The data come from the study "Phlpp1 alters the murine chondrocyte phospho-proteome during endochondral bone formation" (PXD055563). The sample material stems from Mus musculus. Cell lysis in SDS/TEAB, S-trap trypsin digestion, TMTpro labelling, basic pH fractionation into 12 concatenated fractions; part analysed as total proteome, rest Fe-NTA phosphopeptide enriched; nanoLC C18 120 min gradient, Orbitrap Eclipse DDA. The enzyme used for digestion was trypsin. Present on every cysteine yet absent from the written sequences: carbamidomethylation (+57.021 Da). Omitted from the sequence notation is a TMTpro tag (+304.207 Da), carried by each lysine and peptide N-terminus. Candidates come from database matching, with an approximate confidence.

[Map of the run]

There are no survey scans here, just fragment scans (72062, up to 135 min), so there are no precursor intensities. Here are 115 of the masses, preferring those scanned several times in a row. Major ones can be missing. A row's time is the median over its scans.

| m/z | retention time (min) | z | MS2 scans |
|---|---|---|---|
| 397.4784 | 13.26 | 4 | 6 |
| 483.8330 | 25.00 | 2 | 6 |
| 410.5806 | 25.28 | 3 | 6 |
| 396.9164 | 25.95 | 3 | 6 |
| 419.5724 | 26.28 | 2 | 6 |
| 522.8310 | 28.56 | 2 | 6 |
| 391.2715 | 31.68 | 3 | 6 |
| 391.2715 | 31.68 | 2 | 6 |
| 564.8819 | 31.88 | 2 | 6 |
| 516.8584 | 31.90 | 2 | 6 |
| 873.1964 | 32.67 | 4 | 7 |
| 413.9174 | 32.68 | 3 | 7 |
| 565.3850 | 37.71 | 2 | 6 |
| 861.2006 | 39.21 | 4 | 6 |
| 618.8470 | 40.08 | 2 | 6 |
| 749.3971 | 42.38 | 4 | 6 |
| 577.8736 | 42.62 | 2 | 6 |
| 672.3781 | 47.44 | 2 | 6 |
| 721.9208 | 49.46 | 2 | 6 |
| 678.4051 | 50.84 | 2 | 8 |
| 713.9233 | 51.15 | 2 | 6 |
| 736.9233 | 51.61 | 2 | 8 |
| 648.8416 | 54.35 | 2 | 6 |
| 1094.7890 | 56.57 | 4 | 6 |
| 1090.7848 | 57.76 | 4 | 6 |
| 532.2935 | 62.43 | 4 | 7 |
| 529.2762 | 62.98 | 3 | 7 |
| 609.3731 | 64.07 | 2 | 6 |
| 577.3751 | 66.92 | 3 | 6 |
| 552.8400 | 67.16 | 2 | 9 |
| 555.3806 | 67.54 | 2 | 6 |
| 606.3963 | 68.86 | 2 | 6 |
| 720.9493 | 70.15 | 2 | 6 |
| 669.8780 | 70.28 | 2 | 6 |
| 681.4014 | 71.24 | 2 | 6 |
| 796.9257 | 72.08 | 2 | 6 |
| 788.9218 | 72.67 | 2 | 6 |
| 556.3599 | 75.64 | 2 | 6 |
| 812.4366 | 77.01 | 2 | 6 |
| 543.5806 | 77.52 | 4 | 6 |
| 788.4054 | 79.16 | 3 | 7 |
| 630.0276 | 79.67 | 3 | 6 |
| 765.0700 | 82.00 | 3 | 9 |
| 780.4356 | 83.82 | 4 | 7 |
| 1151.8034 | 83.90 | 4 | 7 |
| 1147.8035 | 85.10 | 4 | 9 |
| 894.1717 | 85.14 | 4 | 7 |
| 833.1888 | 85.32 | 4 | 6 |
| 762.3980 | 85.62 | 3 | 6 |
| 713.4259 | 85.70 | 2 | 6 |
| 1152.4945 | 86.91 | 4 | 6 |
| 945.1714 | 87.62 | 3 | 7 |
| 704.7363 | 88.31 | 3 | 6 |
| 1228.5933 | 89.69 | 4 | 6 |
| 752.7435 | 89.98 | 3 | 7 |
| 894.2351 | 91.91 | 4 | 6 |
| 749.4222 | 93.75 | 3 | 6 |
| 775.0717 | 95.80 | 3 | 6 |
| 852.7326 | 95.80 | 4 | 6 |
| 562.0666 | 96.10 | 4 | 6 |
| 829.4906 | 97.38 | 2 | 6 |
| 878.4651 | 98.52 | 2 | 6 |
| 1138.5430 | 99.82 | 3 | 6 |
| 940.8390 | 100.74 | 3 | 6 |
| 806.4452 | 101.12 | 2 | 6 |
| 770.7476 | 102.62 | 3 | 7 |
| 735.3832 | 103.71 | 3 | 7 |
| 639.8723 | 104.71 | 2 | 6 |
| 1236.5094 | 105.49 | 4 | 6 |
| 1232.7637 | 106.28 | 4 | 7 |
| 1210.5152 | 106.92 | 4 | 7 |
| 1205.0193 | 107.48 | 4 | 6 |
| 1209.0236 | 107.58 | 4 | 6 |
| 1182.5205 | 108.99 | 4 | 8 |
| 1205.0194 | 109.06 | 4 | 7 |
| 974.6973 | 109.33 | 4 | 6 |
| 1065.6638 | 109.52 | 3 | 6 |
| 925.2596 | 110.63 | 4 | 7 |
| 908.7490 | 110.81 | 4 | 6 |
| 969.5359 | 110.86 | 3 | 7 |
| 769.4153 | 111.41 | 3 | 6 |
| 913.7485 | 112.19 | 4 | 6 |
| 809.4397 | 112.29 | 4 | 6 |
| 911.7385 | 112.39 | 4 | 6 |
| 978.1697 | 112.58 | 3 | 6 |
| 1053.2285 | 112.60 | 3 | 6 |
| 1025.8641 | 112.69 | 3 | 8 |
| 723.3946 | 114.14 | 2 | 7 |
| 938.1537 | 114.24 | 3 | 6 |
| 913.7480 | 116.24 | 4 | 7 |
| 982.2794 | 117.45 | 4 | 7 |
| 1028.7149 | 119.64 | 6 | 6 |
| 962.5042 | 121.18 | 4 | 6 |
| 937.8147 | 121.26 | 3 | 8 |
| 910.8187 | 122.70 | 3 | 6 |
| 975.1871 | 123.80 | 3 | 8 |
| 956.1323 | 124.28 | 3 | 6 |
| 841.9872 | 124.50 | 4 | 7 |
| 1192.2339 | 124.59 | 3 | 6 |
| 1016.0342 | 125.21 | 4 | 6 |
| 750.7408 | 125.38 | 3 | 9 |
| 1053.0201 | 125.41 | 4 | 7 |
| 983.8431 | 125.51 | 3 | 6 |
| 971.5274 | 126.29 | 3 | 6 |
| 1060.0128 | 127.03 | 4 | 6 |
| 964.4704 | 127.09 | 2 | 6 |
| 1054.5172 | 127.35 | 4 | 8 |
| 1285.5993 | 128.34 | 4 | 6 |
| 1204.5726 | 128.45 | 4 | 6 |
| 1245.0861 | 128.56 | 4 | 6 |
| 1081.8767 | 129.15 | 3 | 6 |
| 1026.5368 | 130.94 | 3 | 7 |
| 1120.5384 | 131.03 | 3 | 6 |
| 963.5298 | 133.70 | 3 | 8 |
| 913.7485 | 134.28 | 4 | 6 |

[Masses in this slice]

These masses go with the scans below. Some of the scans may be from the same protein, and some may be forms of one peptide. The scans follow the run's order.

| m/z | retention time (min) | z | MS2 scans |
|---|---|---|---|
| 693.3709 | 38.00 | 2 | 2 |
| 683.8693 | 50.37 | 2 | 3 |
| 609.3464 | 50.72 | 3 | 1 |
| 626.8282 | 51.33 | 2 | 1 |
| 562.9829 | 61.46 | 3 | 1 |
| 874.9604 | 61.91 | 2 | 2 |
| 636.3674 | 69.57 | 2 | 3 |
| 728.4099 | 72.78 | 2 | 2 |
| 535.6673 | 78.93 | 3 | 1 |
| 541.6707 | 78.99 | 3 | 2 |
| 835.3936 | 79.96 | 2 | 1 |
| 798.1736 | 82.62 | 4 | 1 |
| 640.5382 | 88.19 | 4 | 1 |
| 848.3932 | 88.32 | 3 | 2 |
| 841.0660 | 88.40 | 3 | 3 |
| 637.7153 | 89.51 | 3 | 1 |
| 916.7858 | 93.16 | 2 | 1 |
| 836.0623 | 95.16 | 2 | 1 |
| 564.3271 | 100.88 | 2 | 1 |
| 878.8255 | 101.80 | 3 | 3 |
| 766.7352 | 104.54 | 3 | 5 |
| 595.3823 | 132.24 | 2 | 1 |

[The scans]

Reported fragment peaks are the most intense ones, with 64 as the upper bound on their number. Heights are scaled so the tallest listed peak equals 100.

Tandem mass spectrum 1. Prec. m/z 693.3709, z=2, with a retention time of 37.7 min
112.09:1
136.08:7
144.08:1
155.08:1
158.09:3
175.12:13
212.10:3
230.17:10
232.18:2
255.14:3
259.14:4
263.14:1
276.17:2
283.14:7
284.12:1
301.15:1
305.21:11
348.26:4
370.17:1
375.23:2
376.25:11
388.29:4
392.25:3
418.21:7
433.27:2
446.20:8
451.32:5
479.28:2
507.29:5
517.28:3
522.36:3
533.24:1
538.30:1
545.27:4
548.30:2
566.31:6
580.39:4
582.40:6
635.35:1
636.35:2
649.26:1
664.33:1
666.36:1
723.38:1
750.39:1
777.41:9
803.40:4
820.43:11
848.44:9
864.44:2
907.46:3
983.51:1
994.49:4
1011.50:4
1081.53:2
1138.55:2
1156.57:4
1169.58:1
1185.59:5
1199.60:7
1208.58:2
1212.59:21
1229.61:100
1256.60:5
Peptide: SSSPGGAYVTR
Reliability: very strong
Close rivals: none found
Peak identities:
- imm(R-17), 112.09
- imm(Y), 136.08
- y1-17, 158.09
- y1, 175.12
- int(PGG), 212.10
- y2-17, 259.14
- y2, 276.17
- int(PGGA), 283.14
- whole tag, 305.21
- y3, 375.23
- b1, 392.25
- int(PGGAY), 446.20
- b2, 479.28
- y4, 538.30
- int(PGGAYV), 545.27
- b3-18, 548.30
- b3, 566.31
- y6, 666.36
- y7, 723.38
- b6, 777.41
- y8-17, 803.40
- y8, 820.43
- b7, 848.44
- y9, 907.46
- a8, 983.51
- y10, 994.49
- b8, 1011.50

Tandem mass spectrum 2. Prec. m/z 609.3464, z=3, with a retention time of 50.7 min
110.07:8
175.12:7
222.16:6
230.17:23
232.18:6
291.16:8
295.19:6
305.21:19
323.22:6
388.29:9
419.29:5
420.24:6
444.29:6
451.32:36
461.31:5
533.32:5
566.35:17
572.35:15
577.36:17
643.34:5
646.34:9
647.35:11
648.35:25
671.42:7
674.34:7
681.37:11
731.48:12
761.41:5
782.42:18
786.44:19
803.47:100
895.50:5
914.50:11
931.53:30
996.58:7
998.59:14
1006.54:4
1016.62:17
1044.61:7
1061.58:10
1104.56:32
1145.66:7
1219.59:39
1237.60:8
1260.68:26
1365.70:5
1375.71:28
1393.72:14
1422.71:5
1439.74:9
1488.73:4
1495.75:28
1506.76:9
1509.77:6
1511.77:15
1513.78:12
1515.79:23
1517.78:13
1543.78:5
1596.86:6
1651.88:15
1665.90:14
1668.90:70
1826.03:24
Peptide: RQVDQLTN[Deamidated]DK
Reliability: very strong
Close rivals: none found
Peak identities:
- b2(2+), 295.19
- whole tag, 305.21
- y1, 451.32
- b1, 461.31
- y2, 566.35
- b2-17, 572.35
- b3-17, 671.42
- y3, 681.37
- y4, 782.42
- b4-17, 786.44
- b4, 803.47
- y5, 895.50
- b5-17, 914.50
- b5, 931.53
- y6-17, 1006.54
- a6, 1016.62
- b6, 1044.61
- b7, 1145.66
- b8, 1260.68
- b9, 1375.71
- prec, 1826.03

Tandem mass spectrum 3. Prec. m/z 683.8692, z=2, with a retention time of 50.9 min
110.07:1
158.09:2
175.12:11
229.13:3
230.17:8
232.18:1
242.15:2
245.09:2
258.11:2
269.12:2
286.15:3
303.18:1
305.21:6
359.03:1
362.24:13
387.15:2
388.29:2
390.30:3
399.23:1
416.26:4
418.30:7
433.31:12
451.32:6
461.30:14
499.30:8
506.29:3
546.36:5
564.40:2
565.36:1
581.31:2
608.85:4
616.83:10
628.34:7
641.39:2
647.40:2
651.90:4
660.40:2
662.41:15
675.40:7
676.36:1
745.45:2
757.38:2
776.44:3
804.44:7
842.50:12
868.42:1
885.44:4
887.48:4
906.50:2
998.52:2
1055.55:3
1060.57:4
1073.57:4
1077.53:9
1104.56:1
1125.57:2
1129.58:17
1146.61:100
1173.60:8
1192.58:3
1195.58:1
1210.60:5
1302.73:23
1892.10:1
Peptide: LQEEM[Oxidation]LQR
Reliability: strong
Close rivals: none found
Peak identities:
- y1-17, 158.09
- y1, 175.12
- y2-17, 286.15
- y2, 303.18
- whole tag, 305.21
- a1, 390.30
- y3-17, 399.23
- y3, 416.26
- b1, 418.30
- y4-64, 499.30
- b2, 546.36
- y5-64, 628.34
- a3, 647.40
- b3, 675.40
- y6-64, 757.38
- a4, 776.44
- b4, 804.44
- y7-64, 885.44
- b5-64, 887.48

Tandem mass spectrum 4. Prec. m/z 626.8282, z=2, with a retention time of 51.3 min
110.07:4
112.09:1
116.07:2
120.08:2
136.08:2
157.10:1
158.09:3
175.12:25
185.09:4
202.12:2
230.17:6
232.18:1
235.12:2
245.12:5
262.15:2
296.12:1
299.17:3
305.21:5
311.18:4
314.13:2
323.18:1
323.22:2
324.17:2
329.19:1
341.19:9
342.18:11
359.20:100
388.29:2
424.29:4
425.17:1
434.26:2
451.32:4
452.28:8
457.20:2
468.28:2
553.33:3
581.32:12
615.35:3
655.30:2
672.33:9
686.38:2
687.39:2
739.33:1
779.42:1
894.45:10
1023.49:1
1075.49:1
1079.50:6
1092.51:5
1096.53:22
Peptide: FEPTDPSR
Reliability: very strong
Close rivals: none found
Peak identities:
- imm(R-17), 112.09
- imm(F), 120.08
- int(PS-28), 157.10
- y1-17, 158.09
- y1, 175.12
- int(PS), 185.09
- y2-17, 245.12
- y2, 262.15
- int(PTD-18), 296.12
- whole tag, 305.21
- int(PTD), 314.13
- y3-18, 341.19
- y3-17, 342.18
- y3, 359.20
- a1, 424.29
- b1, 452.28
- y4-17, 457.20
- a2, 553.33
- b2, 581.32
- y6-17, 655.30
- y6, 672.33
- b4, 779.42
- b5, 894.45

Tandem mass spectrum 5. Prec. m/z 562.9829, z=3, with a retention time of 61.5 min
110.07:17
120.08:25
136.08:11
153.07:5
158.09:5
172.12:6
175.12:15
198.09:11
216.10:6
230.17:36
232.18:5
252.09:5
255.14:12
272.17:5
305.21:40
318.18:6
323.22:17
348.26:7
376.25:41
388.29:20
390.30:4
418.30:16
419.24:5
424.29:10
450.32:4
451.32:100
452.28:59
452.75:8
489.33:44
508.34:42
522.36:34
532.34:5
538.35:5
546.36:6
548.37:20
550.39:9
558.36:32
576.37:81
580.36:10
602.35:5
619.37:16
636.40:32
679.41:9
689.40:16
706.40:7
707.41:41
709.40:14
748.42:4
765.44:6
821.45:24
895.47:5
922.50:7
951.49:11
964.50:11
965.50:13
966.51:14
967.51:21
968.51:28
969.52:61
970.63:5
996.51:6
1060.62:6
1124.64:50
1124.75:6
Peptide: ALSMNTENAK
Reliability: very strong
Close rivals: none found
Peak identities:
- int(NT-18), 198.09
- int(NT), 216.10
- whole tag, 305.21
- a1, 348.26
- b1, 376.25
- y1, 451.32
- b2, 489.33
- y2, 522.36
- a3, 548.37
- b3-18, 558.36
- b3, 576.37
- y3-17, 619.37
- y3, 636.40
- a4, 679.41
- b4-18, 689.40
- b4, 707.41
- y4-17, 748.42
- y4, 765.44
- b5, 821.45
- b6, 922.50

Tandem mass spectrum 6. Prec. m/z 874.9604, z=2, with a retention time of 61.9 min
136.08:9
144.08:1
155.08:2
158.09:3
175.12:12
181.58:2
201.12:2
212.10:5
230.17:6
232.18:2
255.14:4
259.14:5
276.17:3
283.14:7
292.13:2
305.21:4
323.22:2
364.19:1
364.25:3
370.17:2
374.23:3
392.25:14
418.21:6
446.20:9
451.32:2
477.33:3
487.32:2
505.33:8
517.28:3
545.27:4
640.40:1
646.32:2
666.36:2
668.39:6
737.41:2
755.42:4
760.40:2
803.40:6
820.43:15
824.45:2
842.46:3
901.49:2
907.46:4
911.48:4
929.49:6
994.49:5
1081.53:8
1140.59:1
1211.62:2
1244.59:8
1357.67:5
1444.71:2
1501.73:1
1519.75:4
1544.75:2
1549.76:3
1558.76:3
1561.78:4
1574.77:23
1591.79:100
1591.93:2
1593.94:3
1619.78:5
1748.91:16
Compared with scan 1, this peptide measures about 363.18 Da heavier. The peaks in common include that scan's b1, y1, y2, y6, y8, y9 and y10. Moved by the same mass: that scan's b2 to 842.46 (b5 here), b3 to 929.49 (b6 here), b6 to 1140.59 (b9 here), b7 to 1211.62 (b10 here).
Peptide: SLYSSSPGGAYVTR
Reliability: very strong
Close rivals: none found
Peak identities:
- imm(Y), 136.08
- y1-17, 158.09
- y1, 175.12
- int(PGG), 212.10
- y2-17, 259.14
- y2, 276.17
- int(PGGA), 283.14
- int(GAY), 292.13
- whole tag, 305.21
- int(LYS), 364.19
- a1, 364.25
- b1, 392.25
- int(PGGAY), 446.20
- a2, 477.33
- b2-18, 487.32
- b2, 505.33
- int(PGGAYV), 545.27
- a3, 640.40
- y6, 666.36
- b3, 668.39
- b4-18, 737.41
- b4, 755.42
- y8-17, 803.40
- y8, 820.43
- b5-18, 824.45
- b5, 842.46
- a6, 901.49
- y9, 907.46
- b6-18, 911.48
- b6, 929.49
- y10, 994.49
- y11, 1081.53
- b9, 1140.59
- b10, 1211.62
- y12, 1244.59
- y13, 1357.67
- prec, 1748.91

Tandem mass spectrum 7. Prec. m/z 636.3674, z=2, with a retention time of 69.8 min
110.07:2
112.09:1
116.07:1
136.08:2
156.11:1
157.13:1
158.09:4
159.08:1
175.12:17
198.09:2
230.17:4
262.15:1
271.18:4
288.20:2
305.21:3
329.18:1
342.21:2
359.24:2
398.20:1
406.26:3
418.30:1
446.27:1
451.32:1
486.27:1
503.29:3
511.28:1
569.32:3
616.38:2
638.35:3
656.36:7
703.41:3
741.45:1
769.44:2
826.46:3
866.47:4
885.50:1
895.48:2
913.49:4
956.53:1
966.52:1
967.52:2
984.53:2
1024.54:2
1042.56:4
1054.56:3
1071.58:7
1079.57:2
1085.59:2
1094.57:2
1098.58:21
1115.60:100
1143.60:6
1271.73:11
Peptide: TYSLGSALR
Reliability: very strong
Close rivals: none found
Peak identities:
- imm(R-17), 112.09
- imm(Y), 136.08
- y1-17, 158.09
- y1, 175.12
- y2-17, 271.18
- y2, 288.20
- whole tag, 305.21
- int(LGSA), 329.18
- y3-17, 342.21
- y3, 359.24
- b1, 406.26
- y4, 446.27
- y5-17, 486.27
- y5, 503.29
- b2, 569.32
- y6, 616.38
- b3-18, 638.35
- b3, 656.36
- y7, 703.41
- a4, 741.45
- b4, 769.44
- b5, 826.46
- y8, 866.47
- a6, 885.50
- b6-18, 895.48
- b6, 913.49
- a7, 956.53
- b7-18, 966.52
- b7, 984.53
- prec, 1271.73

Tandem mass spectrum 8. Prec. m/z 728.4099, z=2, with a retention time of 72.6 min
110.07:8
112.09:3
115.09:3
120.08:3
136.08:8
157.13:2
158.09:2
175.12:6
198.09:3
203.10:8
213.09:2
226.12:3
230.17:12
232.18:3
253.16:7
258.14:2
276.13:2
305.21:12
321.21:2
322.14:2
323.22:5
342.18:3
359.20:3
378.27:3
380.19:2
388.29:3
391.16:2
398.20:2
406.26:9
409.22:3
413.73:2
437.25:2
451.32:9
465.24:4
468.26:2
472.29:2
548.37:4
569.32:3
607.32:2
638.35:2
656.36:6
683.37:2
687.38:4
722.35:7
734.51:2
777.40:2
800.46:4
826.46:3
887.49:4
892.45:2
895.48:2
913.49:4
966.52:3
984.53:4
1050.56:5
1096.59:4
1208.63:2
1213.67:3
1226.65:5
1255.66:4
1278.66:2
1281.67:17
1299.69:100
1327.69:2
Compared with scan 7, the neutral mass is about 184.09 Da heavier. Shared peaks include scan 7's b1, b2, b3, b5, b6 and b7. Moved by the same mass: scan 7's y1 to 359.20 (y3 here), y2 to 472.29 (y4 here), y5 to 687.38 (y7 here), y6 to 800.46 (y8 here), y7 to 887.49 (y9 here).
Peptide: TYSLGSALRPS
Reliability: very strong
Close rivals: none found
Peak identities:
- imm(R-17), 112.09
- imm(Y), 136.08
- y2, 203.10
- int(SLG), 258.14
- whole tag, 305.21
- y3-17, 342.18
- y3, 359.20
- a1, 378.27
- b1, 406.26
- y4, 472.29
- b2, 569.32
- b3-18, 638.35
- b3, 656.36
- y7, 687.38
- y8, 800.46
- b5, 826.46
- y9, 887.49
- b6-18, 895.48
- b6, 913.49
- b7-18, 966.52
- b7, 984.53
- y10, 1050.56

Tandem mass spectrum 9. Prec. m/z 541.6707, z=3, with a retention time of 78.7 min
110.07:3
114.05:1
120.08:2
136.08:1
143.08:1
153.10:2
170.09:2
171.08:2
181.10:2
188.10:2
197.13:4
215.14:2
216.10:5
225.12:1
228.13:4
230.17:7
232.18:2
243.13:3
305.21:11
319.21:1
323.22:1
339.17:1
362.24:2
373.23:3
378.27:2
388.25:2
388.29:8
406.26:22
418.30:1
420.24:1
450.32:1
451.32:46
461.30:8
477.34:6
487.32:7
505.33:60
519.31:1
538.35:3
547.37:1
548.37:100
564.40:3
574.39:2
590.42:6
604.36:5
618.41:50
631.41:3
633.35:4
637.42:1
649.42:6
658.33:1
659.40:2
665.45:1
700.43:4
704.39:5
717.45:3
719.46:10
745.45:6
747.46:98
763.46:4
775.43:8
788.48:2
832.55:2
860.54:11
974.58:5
Peptide: TVIEINTPK
Reliability: very strong
Close rivals: none found
Peak identities:
- int(NT-28), 188.10
- int(IE-28), 215.14
- int(NT), 216.10
- int(IE-18), 225.12
- int(IN), 228.13
- int(IE), 243.13
- whole tag, 305.21
- y4-18(2+), 373.23
- a1, 378.27
- b1, 406.26
- y1, 451.32
- a2, 477.34
- b2-18, 487.32
- b2, 505.33
- y2, 548.37
- a3, 590.42
- b3, 618.41
- y3-18, 631.41
- y3, 649.42
- a4, 719.46
- y4-18, 745.45
- b4, 747.46
- y4, 763.46
- a5, 832.55
- b5, 860.54
- b6, 974.58

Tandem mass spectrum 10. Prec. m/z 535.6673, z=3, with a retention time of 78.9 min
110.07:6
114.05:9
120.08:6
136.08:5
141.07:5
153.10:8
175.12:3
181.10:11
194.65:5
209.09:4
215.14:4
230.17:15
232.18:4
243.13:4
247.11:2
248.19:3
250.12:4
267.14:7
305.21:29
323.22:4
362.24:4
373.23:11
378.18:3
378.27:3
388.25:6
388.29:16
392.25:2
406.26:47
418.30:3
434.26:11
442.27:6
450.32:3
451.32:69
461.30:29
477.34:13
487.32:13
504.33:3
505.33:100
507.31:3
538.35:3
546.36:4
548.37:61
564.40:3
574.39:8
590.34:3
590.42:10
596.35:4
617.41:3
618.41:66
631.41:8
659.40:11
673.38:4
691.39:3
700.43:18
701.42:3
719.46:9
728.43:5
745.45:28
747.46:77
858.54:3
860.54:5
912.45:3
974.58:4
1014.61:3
Compared with scan 9, this peptide measures about 18.01 Da lighter. Shared peaks include that scan's b1, b2, b3, b4, b5, b6, y1 and y2. Moved by the same mass: that scan's y3 to 631.41, y4 to 745.45.
Peptide: TVIEINT[Dehydrated]PK
Reliability: strong
Close rivals: none found
Peak identities:
- int(T[Dehydrated]P-28), 153.10
- int(T[Dehydrated]P), 181.10
- int(IE-28), 215.14
- int(IE), 243.13
- whole tag, 305.21
- y4(2+), 373.23
- a1, 378.27
- b1, 406.26
- y1, 451.32
- a2, 477.34
- b2-18, 487.32
- b2, 505.33
- y2, 548.37
- a3, 590.42
- b3, 618.41
- y3, 631.41
- a4, 719.46
- y4-17, 728.43
- y4, 745.45
- b4, 747.46
- y5, 858.54
- b5, 860.54
- b6, 974.58

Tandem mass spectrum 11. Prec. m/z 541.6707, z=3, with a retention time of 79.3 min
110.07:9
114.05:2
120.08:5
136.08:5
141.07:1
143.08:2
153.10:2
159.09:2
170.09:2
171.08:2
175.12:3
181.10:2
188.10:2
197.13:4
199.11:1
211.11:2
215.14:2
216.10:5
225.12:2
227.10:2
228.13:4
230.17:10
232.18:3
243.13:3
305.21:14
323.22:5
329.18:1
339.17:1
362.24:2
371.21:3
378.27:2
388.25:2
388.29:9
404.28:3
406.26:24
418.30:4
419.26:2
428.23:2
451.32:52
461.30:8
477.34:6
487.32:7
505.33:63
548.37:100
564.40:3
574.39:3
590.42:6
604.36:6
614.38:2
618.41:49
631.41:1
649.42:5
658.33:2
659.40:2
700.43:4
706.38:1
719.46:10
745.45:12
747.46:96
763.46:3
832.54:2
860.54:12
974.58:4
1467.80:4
Same precursor as scan 9. Shared peaks include scan 9's b3, b4, b5, b6, y1, y2, y3 and y4.
Peptide: TVIEINTPK
Reliability: very strong
Close rivals: none found
Peak identities:
- int(TP-18), 181.10
- int(NT-28), 188.10
- int(TP), 199.11
- int(IE-28), 215.14
- int(NT), 216.10
- int(IE-18), 225.12
- int(IN), 228.13
- int(IE), 243.13
- whole tag, 305.21
- int(INT), 329.18
- a1, 378.27
- b1, 406.26
- y1, 451.32
- a2, 477.34
- b2-18, 487.32
- b2, 505.33
- y2, 548.37
- a3, 590.42
- b3, 618.41
- y3-18, 631.41
- y3, 649.42
- a4, 719.46
- y4-18, 745.45
- b4, 747.46
- y4, 763.46
- a5, 832.54
- b5, 860.54
- b6, 974.58

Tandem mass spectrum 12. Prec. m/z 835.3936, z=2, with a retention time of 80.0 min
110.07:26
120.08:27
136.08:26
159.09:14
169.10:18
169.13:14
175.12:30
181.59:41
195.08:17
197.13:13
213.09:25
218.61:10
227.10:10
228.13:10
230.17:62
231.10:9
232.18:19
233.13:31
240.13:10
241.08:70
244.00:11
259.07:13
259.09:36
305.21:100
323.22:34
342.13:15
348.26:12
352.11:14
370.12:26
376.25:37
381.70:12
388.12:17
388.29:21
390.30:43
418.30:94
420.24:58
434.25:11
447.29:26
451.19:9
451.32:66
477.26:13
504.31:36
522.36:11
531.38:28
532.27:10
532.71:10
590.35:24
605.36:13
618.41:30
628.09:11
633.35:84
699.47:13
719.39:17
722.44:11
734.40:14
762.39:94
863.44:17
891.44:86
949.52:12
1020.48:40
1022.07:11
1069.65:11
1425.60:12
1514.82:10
Peptide: AAGEEEEEEM[Oxidation]LI
Reliability: very strong
Close rivals: none found
Peak identities:
- whole tag, 305.21
- a1, 348.26
- b1, 376.25
- b2, 447.29
- b3, 504.31
- a4, 605.36
- b4, 633.35
- a5, 734.40
- b5, 762.39
- a6, 863.44
- b6, 891.44
- b7, 1020.48
- b10, 1425.60

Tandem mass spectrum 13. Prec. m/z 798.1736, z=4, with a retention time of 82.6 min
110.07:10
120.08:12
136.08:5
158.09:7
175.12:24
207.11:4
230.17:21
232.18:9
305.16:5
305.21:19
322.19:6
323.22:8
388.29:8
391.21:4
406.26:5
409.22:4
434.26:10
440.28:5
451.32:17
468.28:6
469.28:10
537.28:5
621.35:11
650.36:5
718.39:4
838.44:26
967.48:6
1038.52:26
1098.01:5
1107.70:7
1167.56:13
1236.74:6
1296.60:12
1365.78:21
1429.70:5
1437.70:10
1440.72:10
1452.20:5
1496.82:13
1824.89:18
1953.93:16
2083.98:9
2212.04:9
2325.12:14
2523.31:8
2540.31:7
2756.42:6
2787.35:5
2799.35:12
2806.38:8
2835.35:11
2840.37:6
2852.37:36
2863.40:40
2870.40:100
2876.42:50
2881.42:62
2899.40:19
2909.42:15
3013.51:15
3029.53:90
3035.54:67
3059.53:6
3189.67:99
Peptide: EKLQEEMLQREEAESTLQSFR
Reliability: very strong
Close rivals: none found
Peak identities:
- imm(F), 120.08
- y1-17, 158.09
- y1, 175.12
- y2-17, 305.16
- whole tag, 305.21
- y2, 322.19
- y3-18, 391.21
- a1, 406.26
- y3, 409.22
- b1, 434.26
- y4, 537.28
- y5, 650.36
- y7, 838.44
- y8, 967.48
- y9, 1038.52
- b4, 1107.70
- y10, 1167.56
- b5, 1236.74
- y11, 1296.60
- b6, 1365.78
- b7, 1496.82
- y15, 1824.89
- y16, 1953.93
- b16, 2540.31
- y20, 2756.42
- prec, 3189.67

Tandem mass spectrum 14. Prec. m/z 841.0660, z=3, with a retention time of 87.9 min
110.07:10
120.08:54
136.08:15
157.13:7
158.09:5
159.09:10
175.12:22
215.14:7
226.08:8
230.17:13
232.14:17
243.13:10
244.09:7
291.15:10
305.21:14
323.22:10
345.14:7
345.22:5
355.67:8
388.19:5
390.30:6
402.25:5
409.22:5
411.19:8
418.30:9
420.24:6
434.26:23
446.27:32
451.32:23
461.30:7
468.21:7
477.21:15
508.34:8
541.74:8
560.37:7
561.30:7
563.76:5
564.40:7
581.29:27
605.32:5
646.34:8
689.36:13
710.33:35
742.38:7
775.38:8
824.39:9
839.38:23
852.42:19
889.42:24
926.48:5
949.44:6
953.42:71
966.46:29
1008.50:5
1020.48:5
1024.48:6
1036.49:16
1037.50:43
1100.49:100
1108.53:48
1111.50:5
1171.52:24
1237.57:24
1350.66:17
Peptide: EM[Oxidation]EENFALEAANYQDTIGR
Reliability: very strong
Close rivals: none found
Peak identities:
- imm(F), 120.08
- imm(Y), 136.08
- y1-17, 158.09
- y1, 175.12
- int(TI), 215.14
- int(EN-18), 226.08
- y2, 232.14
- int(LE), 243.13
- int(EN), 244.09
- whole tag, 305.21
- int(QDT), 345.14
- y3, 345.22
- b1, 434.26
- y4, 446.27
- y5, 561.30
- b2, 581.29
- b3-64, 646.34
- y6, 689.36
- b3, 710.33
- b4-64, 775.38
- b4, 839.38
- y7, 852.42
- b5-64, 889.42
- y8-17, 949.44
- b5, 953.42
- y8, 966.46
- y9-17, 1020.48
- b6-64, 1036.49
- y9, 1037.50
- b6, 1100.49
- y10, 1108.53
- b7, 1171.52
- y11, 1237.57
- y12, 1350.66

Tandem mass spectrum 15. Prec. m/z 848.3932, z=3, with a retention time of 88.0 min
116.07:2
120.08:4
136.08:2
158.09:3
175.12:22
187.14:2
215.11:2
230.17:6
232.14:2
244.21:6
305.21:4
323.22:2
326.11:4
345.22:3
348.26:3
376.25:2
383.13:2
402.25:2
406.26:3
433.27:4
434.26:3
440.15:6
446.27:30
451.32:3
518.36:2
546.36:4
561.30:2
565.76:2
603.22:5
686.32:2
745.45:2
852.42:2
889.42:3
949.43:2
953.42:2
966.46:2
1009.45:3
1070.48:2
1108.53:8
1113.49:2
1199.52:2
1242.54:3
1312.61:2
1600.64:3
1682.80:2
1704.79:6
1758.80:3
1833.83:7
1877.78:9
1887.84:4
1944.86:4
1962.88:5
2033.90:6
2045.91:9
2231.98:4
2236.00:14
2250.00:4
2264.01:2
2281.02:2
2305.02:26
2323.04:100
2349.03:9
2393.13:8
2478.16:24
Compared with scan 14, this peptide measures about 21.98 Da heavier. Recurring here: that scan's y1, y2, y3, y4, y5, y7, y8 and y10.
Peptide: EM[Oxidation]EENFALEAANYQDTIGR, carrying a sodium ion in place of a proton (+21.982 Da) at an undetermined site
Reliability: strong
Close rivals: none found
Peak identities:
- imm(F), 120.08
- imm(Y), 136.08
- y1-17, 158.09
- y1, 175.12
- y2-17, 215.11
- y2, 232.14
- whole tag, 305.21
- y3, 345.22
- a1, 406.26
- b1, 434.26
- y4, 446.27
- y5, 561.30
- y7, 852.42
- b5-64, 889.42
- y8-17, 949.43
- b5, 953.42
- y8, 966.46
- y10, 1108.53
- y11-17, 1242.54
- y15, 1704.79
- y16, 1833.83
- y17-18, 1944.86
- y17, 1962.88
- b15-64, 2033.90
- y18-64, 2045.91

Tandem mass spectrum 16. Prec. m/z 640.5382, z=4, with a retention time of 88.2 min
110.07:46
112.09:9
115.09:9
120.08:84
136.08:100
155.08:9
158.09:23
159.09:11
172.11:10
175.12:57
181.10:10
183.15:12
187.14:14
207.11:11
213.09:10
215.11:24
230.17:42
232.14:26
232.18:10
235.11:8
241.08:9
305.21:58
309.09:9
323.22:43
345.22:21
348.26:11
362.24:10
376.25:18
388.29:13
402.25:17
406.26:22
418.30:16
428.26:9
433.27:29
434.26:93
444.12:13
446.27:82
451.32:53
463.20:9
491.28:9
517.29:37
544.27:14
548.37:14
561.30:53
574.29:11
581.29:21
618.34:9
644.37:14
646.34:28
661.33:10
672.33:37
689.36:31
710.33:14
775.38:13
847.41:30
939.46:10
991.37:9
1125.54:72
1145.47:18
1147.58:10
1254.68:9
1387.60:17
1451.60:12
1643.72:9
Against scan 14, the neutral mass is about 37.95 Da heavier. Shared peaks include scan 14's b2, b3, y1, y2, y3, y4, y5 and y6. Shifted by that mass: that scan's b5 to 991.37.
Peptide: EM[Oxidation]EENFALEAANYQDTIGR with a calcium ion in place of two protons (+37.947 Da) (unlocalised)
Reliability: strong
Close rivals: none found
Peak identities:
- imm(R-17), 112.09
- imm(F), 120.08
- imm(Y), 136.08
- y1-17, 158.09
- y1, 175.12
- y2-17, 215.11
- y2, 232.14
- whole tag, 305.21
- y3, 345.22
- a1, 406.26
- y4-18, 428.26
- b1, 434.26
- y4, 446.27
- y16(4+), 463.20
- b2-64, 517.29
- y5-17, 544.27
- y5, 561.30
- b2, 581.29
- b3-64, 646.34
- y6-17, 672.33
- y6, 689.36
- b3, 710.33
- b5, 991.37
- b7-64, 1145.47
- b9-64, 1387.60
- b9, 1451.60
- b12-64, 1643.72

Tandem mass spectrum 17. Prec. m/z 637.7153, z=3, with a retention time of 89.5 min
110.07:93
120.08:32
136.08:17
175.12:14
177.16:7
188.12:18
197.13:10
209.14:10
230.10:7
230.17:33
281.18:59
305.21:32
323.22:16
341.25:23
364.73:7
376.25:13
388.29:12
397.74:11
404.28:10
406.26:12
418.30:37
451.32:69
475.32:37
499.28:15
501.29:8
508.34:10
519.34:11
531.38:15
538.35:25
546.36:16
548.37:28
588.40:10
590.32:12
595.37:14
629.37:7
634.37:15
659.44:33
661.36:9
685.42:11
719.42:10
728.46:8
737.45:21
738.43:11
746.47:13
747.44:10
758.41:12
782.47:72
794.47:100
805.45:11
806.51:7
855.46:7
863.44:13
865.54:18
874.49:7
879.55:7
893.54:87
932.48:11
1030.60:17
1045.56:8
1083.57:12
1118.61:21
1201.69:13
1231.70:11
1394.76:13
Peptide: AVYVGVHVPFSK
Reliability: very strong
Close rivals: none found
Peak identities:
- imm(H), 110.07
- imm(F), 120.08
- imm(Y), 136.08
- int(VP), 197.13
- whole tag, 305.21
- b1, 376.25
- y1, 451.32
- b2, 475.32
- y6-17(2+), 501.29
- y2, 538.35
- y3, 685.42
- b4, 737.45
- y4, 782.47
- b5, 794.47
- a6, 865.54
- b6, 893.54
- b7, 1030.60

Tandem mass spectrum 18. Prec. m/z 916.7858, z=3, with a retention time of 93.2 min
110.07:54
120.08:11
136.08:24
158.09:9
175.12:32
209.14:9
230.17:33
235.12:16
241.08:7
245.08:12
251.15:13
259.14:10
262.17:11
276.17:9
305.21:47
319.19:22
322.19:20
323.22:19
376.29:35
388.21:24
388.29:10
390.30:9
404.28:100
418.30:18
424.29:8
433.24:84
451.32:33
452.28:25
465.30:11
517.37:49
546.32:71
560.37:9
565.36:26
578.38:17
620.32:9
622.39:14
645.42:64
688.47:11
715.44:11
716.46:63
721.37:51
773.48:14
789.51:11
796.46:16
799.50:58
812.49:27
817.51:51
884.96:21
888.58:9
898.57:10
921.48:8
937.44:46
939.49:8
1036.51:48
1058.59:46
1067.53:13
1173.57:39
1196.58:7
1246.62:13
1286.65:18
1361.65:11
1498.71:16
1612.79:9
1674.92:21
Peptide: FLGSNDEEM[Oxidation]SYENNPHIK
Reliability: strong
Close rivals: none found
Peak identities:
- imm(H), 110.07
- imm(F), 120.08
- imm(Y), 136.08
- whole tag, 305.21
- a1, 424.29
- y1, 451.32
- b1, 452.28
- b2, 565.36
- b3, 622.39
- b7, 1067.53
- b8, 1196.58

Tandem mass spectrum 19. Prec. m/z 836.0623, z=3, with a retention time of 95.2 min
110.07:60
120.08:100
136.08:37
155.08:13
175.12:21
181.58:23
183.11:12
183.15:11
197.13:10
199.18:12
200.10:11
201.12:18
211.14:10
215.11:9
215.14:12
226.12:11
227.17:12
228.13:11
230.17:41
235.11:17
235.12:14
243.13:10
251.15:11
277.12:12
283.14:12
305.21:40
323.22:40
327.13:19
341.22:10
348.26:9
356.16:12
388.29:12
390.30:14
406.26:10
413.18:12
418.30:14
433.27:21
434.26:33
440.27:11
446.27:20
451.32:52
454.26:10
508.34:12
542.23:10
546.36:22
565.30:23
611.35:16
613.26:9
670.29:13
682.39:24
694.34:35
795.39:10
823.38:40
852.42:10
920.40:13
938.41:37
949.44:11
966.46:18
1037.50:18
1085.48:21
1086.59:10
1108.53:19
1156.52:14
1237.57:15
Relative to scan 14, this peptide measures about 15.01 Da lighter. The peaks in common include that scan's b1, y1, y4, y7, y8, y9, y10 and y11. Shifted by that mass: that scan's b5 to 938.41, b6 to 1085.48, b7 to 1156.52.
Peptide: EMEEN[Deamidated]FALEAANYQDTIGR
Reliability: very strong
Close rivals: none found
Peak identities:
- imm(F), 120.08
- imm(Y), 136.08
- y1, 175.12
- int(TI-18), 197.13
- y2-17, 215.11
- int(TI), 215.14
- int(LE), 243.13
- whole tag, 305.21
- a1, 406.26
- b1, 434.26
- y4, 446.27
- b2, 565.30
- b3, 694.34
- a4, 795.39
- b4, 823.38
- y7, 852.42
- b5-18, 920.40
- b5, 938.41
- y8-17, 949.44
- y8, 966.46
- y9, 1037.50
- b6, 1085.48
- y10, 1108.53
- b7, 1156.52
- y11, 1237.57

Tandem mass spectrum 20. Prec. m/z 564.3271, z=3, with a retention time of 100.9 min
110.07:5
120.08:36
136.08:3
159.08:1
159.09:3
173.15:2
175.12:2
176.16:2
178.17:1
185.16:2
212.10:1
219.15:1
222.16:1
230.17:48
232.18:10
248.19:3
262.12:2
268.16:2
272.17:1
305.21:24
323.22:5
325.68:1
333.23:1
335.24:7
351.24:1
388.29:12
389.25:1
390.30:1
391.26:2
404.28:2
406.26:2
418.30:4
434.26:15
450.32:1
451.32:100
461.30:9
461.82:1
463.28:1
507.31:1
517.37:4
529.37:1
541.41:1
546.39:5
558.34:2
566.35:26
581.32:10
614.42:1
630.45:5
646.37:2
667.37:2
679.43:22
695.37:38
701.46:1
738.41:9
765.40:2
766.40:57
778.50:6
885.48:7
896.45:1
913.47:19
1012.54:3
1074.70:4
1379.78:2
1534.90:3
Peptide: EFNAFVLDK
Reliability: very strong
Close rivals: none found
Peak identities:
- imm(F), 120.08
- int(FN), 262.12
- whole tag, 305.21
- a1, 406.26
- b1, 434.26
- y1, 451.32
- y5(2+), 463.28
- y2, 566.35
- b2, 581.32
- a3, 667.37
- y3, 679.43
- b3, 695.37
- a4, 738.41
- b4, 766.40
- y4, 778.50
- a5, 885.48
- b5-17, 896.45
- b5, 913.47
- b6, 1012.54

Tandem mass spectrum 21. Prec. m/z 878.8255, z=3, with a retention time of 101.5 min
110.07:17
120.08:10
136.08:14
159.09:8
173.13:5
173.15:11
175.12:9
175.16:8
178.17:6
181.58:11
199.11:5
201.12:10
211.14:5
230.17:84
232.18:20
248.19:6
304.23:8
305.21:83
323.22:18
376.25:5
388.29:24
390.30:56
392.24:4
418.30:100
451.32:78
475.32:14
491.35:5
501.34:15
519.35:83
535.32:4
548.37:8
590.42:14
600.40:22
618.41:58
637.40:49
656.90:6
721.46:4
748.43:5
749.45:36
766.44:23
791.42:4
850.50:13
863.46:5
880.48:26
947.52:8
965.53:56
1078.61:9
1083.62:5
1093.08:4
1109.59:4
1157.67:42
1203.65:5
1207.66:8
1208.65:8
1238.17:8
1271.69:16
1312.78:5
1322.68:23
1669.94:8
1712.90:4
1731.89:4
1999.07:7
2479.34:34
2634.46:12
Peptide: LTVMTDLEDKNEWK
Reliability: very strong
Close rivals: none found
Peak identities:
- imm(W), 159.09
- int(TV-28), 173.13
- int(TV), 201.12
- whole tag, 305.21
- a1, 390.30
- b1, 418.30
- y1, 451.32
- a2, 491.35
- b2-18, 501.34
- b2, 519.35
- a3, 590.42
- b3-18, 600.40
- b3, 618.41
- y2, 637.40
- y5(2+), 656.90
- a4, 721.46
- y3-18, 748.43
- b4, 749.45
- y3, 766.44
- int(EDKN), 791.42
- b5, 850.50
- y4-17, 863.46
- y4, 880.48
- b6-18, 947.52
- b6, 965.53
- b7, 1078.61
- b8, 1207.66
- y5, 1312.78
- b9, 1322.68
- y8, 1669.94
- prec, 2634.46

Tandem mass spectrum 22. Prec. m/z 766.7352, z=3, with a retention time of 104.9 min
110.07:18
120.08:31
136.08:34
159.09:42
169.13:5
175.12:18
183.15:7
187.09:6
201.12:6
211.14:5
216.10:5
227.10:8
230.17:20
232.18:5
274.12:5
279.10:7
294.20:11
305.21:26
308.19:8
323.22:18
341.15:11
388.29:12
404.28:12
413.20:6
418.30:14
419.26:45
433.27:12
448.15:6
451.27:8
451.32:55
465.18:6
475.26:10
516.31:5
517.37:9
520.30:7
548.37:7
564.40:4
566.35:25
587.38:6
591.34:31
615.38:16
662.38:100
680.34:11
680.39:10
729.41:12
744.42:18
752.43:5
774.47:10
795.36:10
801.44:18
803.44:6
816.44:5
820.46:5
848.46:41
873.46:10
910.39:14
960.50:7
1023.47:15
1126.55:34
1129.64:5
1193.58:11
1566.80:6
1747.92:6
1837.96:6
Peptide: QSAAWYDVLSGSYDK
Reliability: very strong
Close rivals: none found
Peak identities:
- imm(Y), 136.08
- imm(W), 159.09
- int(LS), 201.12
- int(YD), 279.10
- whole tag, 305.21
- b1, 433.27
- y1, 451.32
- int(WYD), 465.18
- b2, 520.30
- y2, 566.35
- b3, 591.34
- b4, 662.38
- y3, 729.41
- y4, 816.44
- a5, 820.46
- b5, 848.46
- y5, 873.46
- y6, 960.50
- b7, 1126.55

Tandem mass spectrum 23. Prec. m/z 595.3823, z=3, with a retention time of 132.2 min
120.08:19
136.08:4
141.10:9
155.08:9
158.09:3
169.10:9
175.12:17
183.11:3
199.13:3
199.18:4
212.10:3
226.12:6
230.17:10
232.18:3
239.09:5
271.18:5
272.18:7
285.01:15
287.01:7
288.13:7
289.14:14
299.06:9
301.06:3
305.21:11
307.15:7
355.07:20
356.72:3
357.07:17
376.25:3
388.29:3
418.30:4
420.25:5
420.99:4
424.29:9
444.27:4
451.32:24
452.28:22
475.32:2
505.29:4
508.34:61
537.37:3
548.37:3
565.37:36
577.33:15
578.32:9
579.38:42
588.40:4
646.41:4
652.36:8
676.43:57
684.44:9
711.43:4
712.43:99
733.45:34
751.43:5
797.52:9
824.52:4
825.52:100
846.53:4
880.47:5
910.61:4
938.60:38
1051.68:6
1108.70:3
Peptide: FLFLLLGPAGK
Reliability: very strong
Close rivals: none found
Peak identities:
- imm(F), 120.08
- int(PA-28), 141.10
- int(GP), 155.08
- int(PA), 169.10
- int(GPA), 226.12
- whole tag, 305.21
- a1, 424.29
- y1, 451.32
- b1, 452.28
- y2, 508.34
- a2, 537.37
- b2, 565.37
- y3, 579.38
- y4, 676.43
- a3, 684.44
- b3, 712.43
- y5, 733.45
- a4, 797.52
- b4, 825.52
- y6, 846.53
- a5, 910.61
- b5, 938.60
- b6, 1051.68
- b7, 1108.70

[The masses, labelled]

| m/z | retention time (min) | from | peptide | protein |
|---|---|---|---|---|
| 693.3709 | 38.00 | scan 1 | SSSPGGAYVTR | Vim |
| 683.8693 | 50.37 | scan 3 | LQEEM[Oxidation]LQR | Vim |
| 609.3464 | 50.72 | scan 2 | RQVDQLTN[Deamidated]DK | Vim |
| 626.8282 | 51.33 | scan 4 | FEPTDPSR | Slc4a7 |
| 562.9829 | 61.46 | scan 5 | ALSMNTENAK | Slc4a7 |
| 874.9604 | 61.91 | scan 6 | SLYSSSPGGAYVTR | Vim |
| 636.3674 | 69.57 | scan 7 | TYSLGSALR | Vim |
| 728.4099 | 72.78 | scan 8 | TYSLGSALRPS | Vim |
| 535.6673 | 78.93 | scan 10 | TVIEINT[Dehydrated]PK | Col11a1 |
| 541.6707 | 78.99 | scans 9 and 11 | TVIEINTPK | Col11a1 |
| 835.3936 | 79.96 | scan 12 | AAGEEEEEEM[Oxidation]LI | Pwp2 |
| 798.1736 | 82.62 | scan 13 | EKLQEEMLQREEAESTLQSFR | Vim |
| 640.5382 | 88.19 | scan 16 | EM[Oxidation]EENFALEAANYQDTIGR + a calcium ion in place of two protons (+37.947 Da) (site open) | Vim |
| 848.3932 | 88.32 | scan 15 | EM[Oxidation]EENFALEAANYQDTIGR and a sodium ion in place of a proton (+21.982 Da), position not fixed by the fragments | Vim |
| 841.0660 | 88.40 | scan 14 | EM[Oxidation]EENFALEAANYQDTIGR | Vim |
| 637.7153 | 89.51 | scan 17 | AVYVGVHVPFSK | Slc4a7 |
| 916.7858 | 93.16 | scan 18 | FLGSNDEEM[Oxidation]SYENNPHIK | Col11a1 |
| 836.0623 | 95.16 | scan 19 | EMEEN[Deamidated]FALEAANYQDTIGR | Vim |
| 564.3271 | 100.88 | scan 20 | EFNAFVLDK | Pwp2 |
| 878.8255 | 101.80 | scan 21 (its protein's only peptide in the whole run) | LTVMTDLEDKNEWK | Lman2 (rests on one peptide) |
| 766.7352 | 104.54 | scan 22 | QSAAWYDVLSGSYDK | Col11a1 |
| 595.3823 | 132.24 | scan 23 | FLFLLLGPAGK | Slc4a7 |

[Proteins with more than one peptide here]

- Scans 1, 2, 3, 6, 7, 8, 13, 14, 15, 16 and 19: 8 peptides of Vimentin (Vim, P20152). These scans cover residues 37-47, 51-64, 159-168, 187-207 and 346-364 of its 466 residues.
- Scans 4, 5, 17 and 23: 4 peptides of Sodium bicarbonate cotransporter 3 (Slc4a7, Q8BTY2). These scans cover residues 47-58, 335-345, 759-766 and 992-1001 of its 1034 residues.
- Scans 9, 10, 11, 18 and 22: 3 peptides of Collagen alpha-1(XI) chain (Col11a1, Q61245). These scans cover residues 1714-1728, 1732-1749 and 1764-1772 of its 1804 residues.
- Scans 12 and 20: 2 peptides of Periodic tryptophan protein 2 homolog (Pwp2, Q8BU03). These scans cover residues 130-138 and 908-919 of its 919 residues.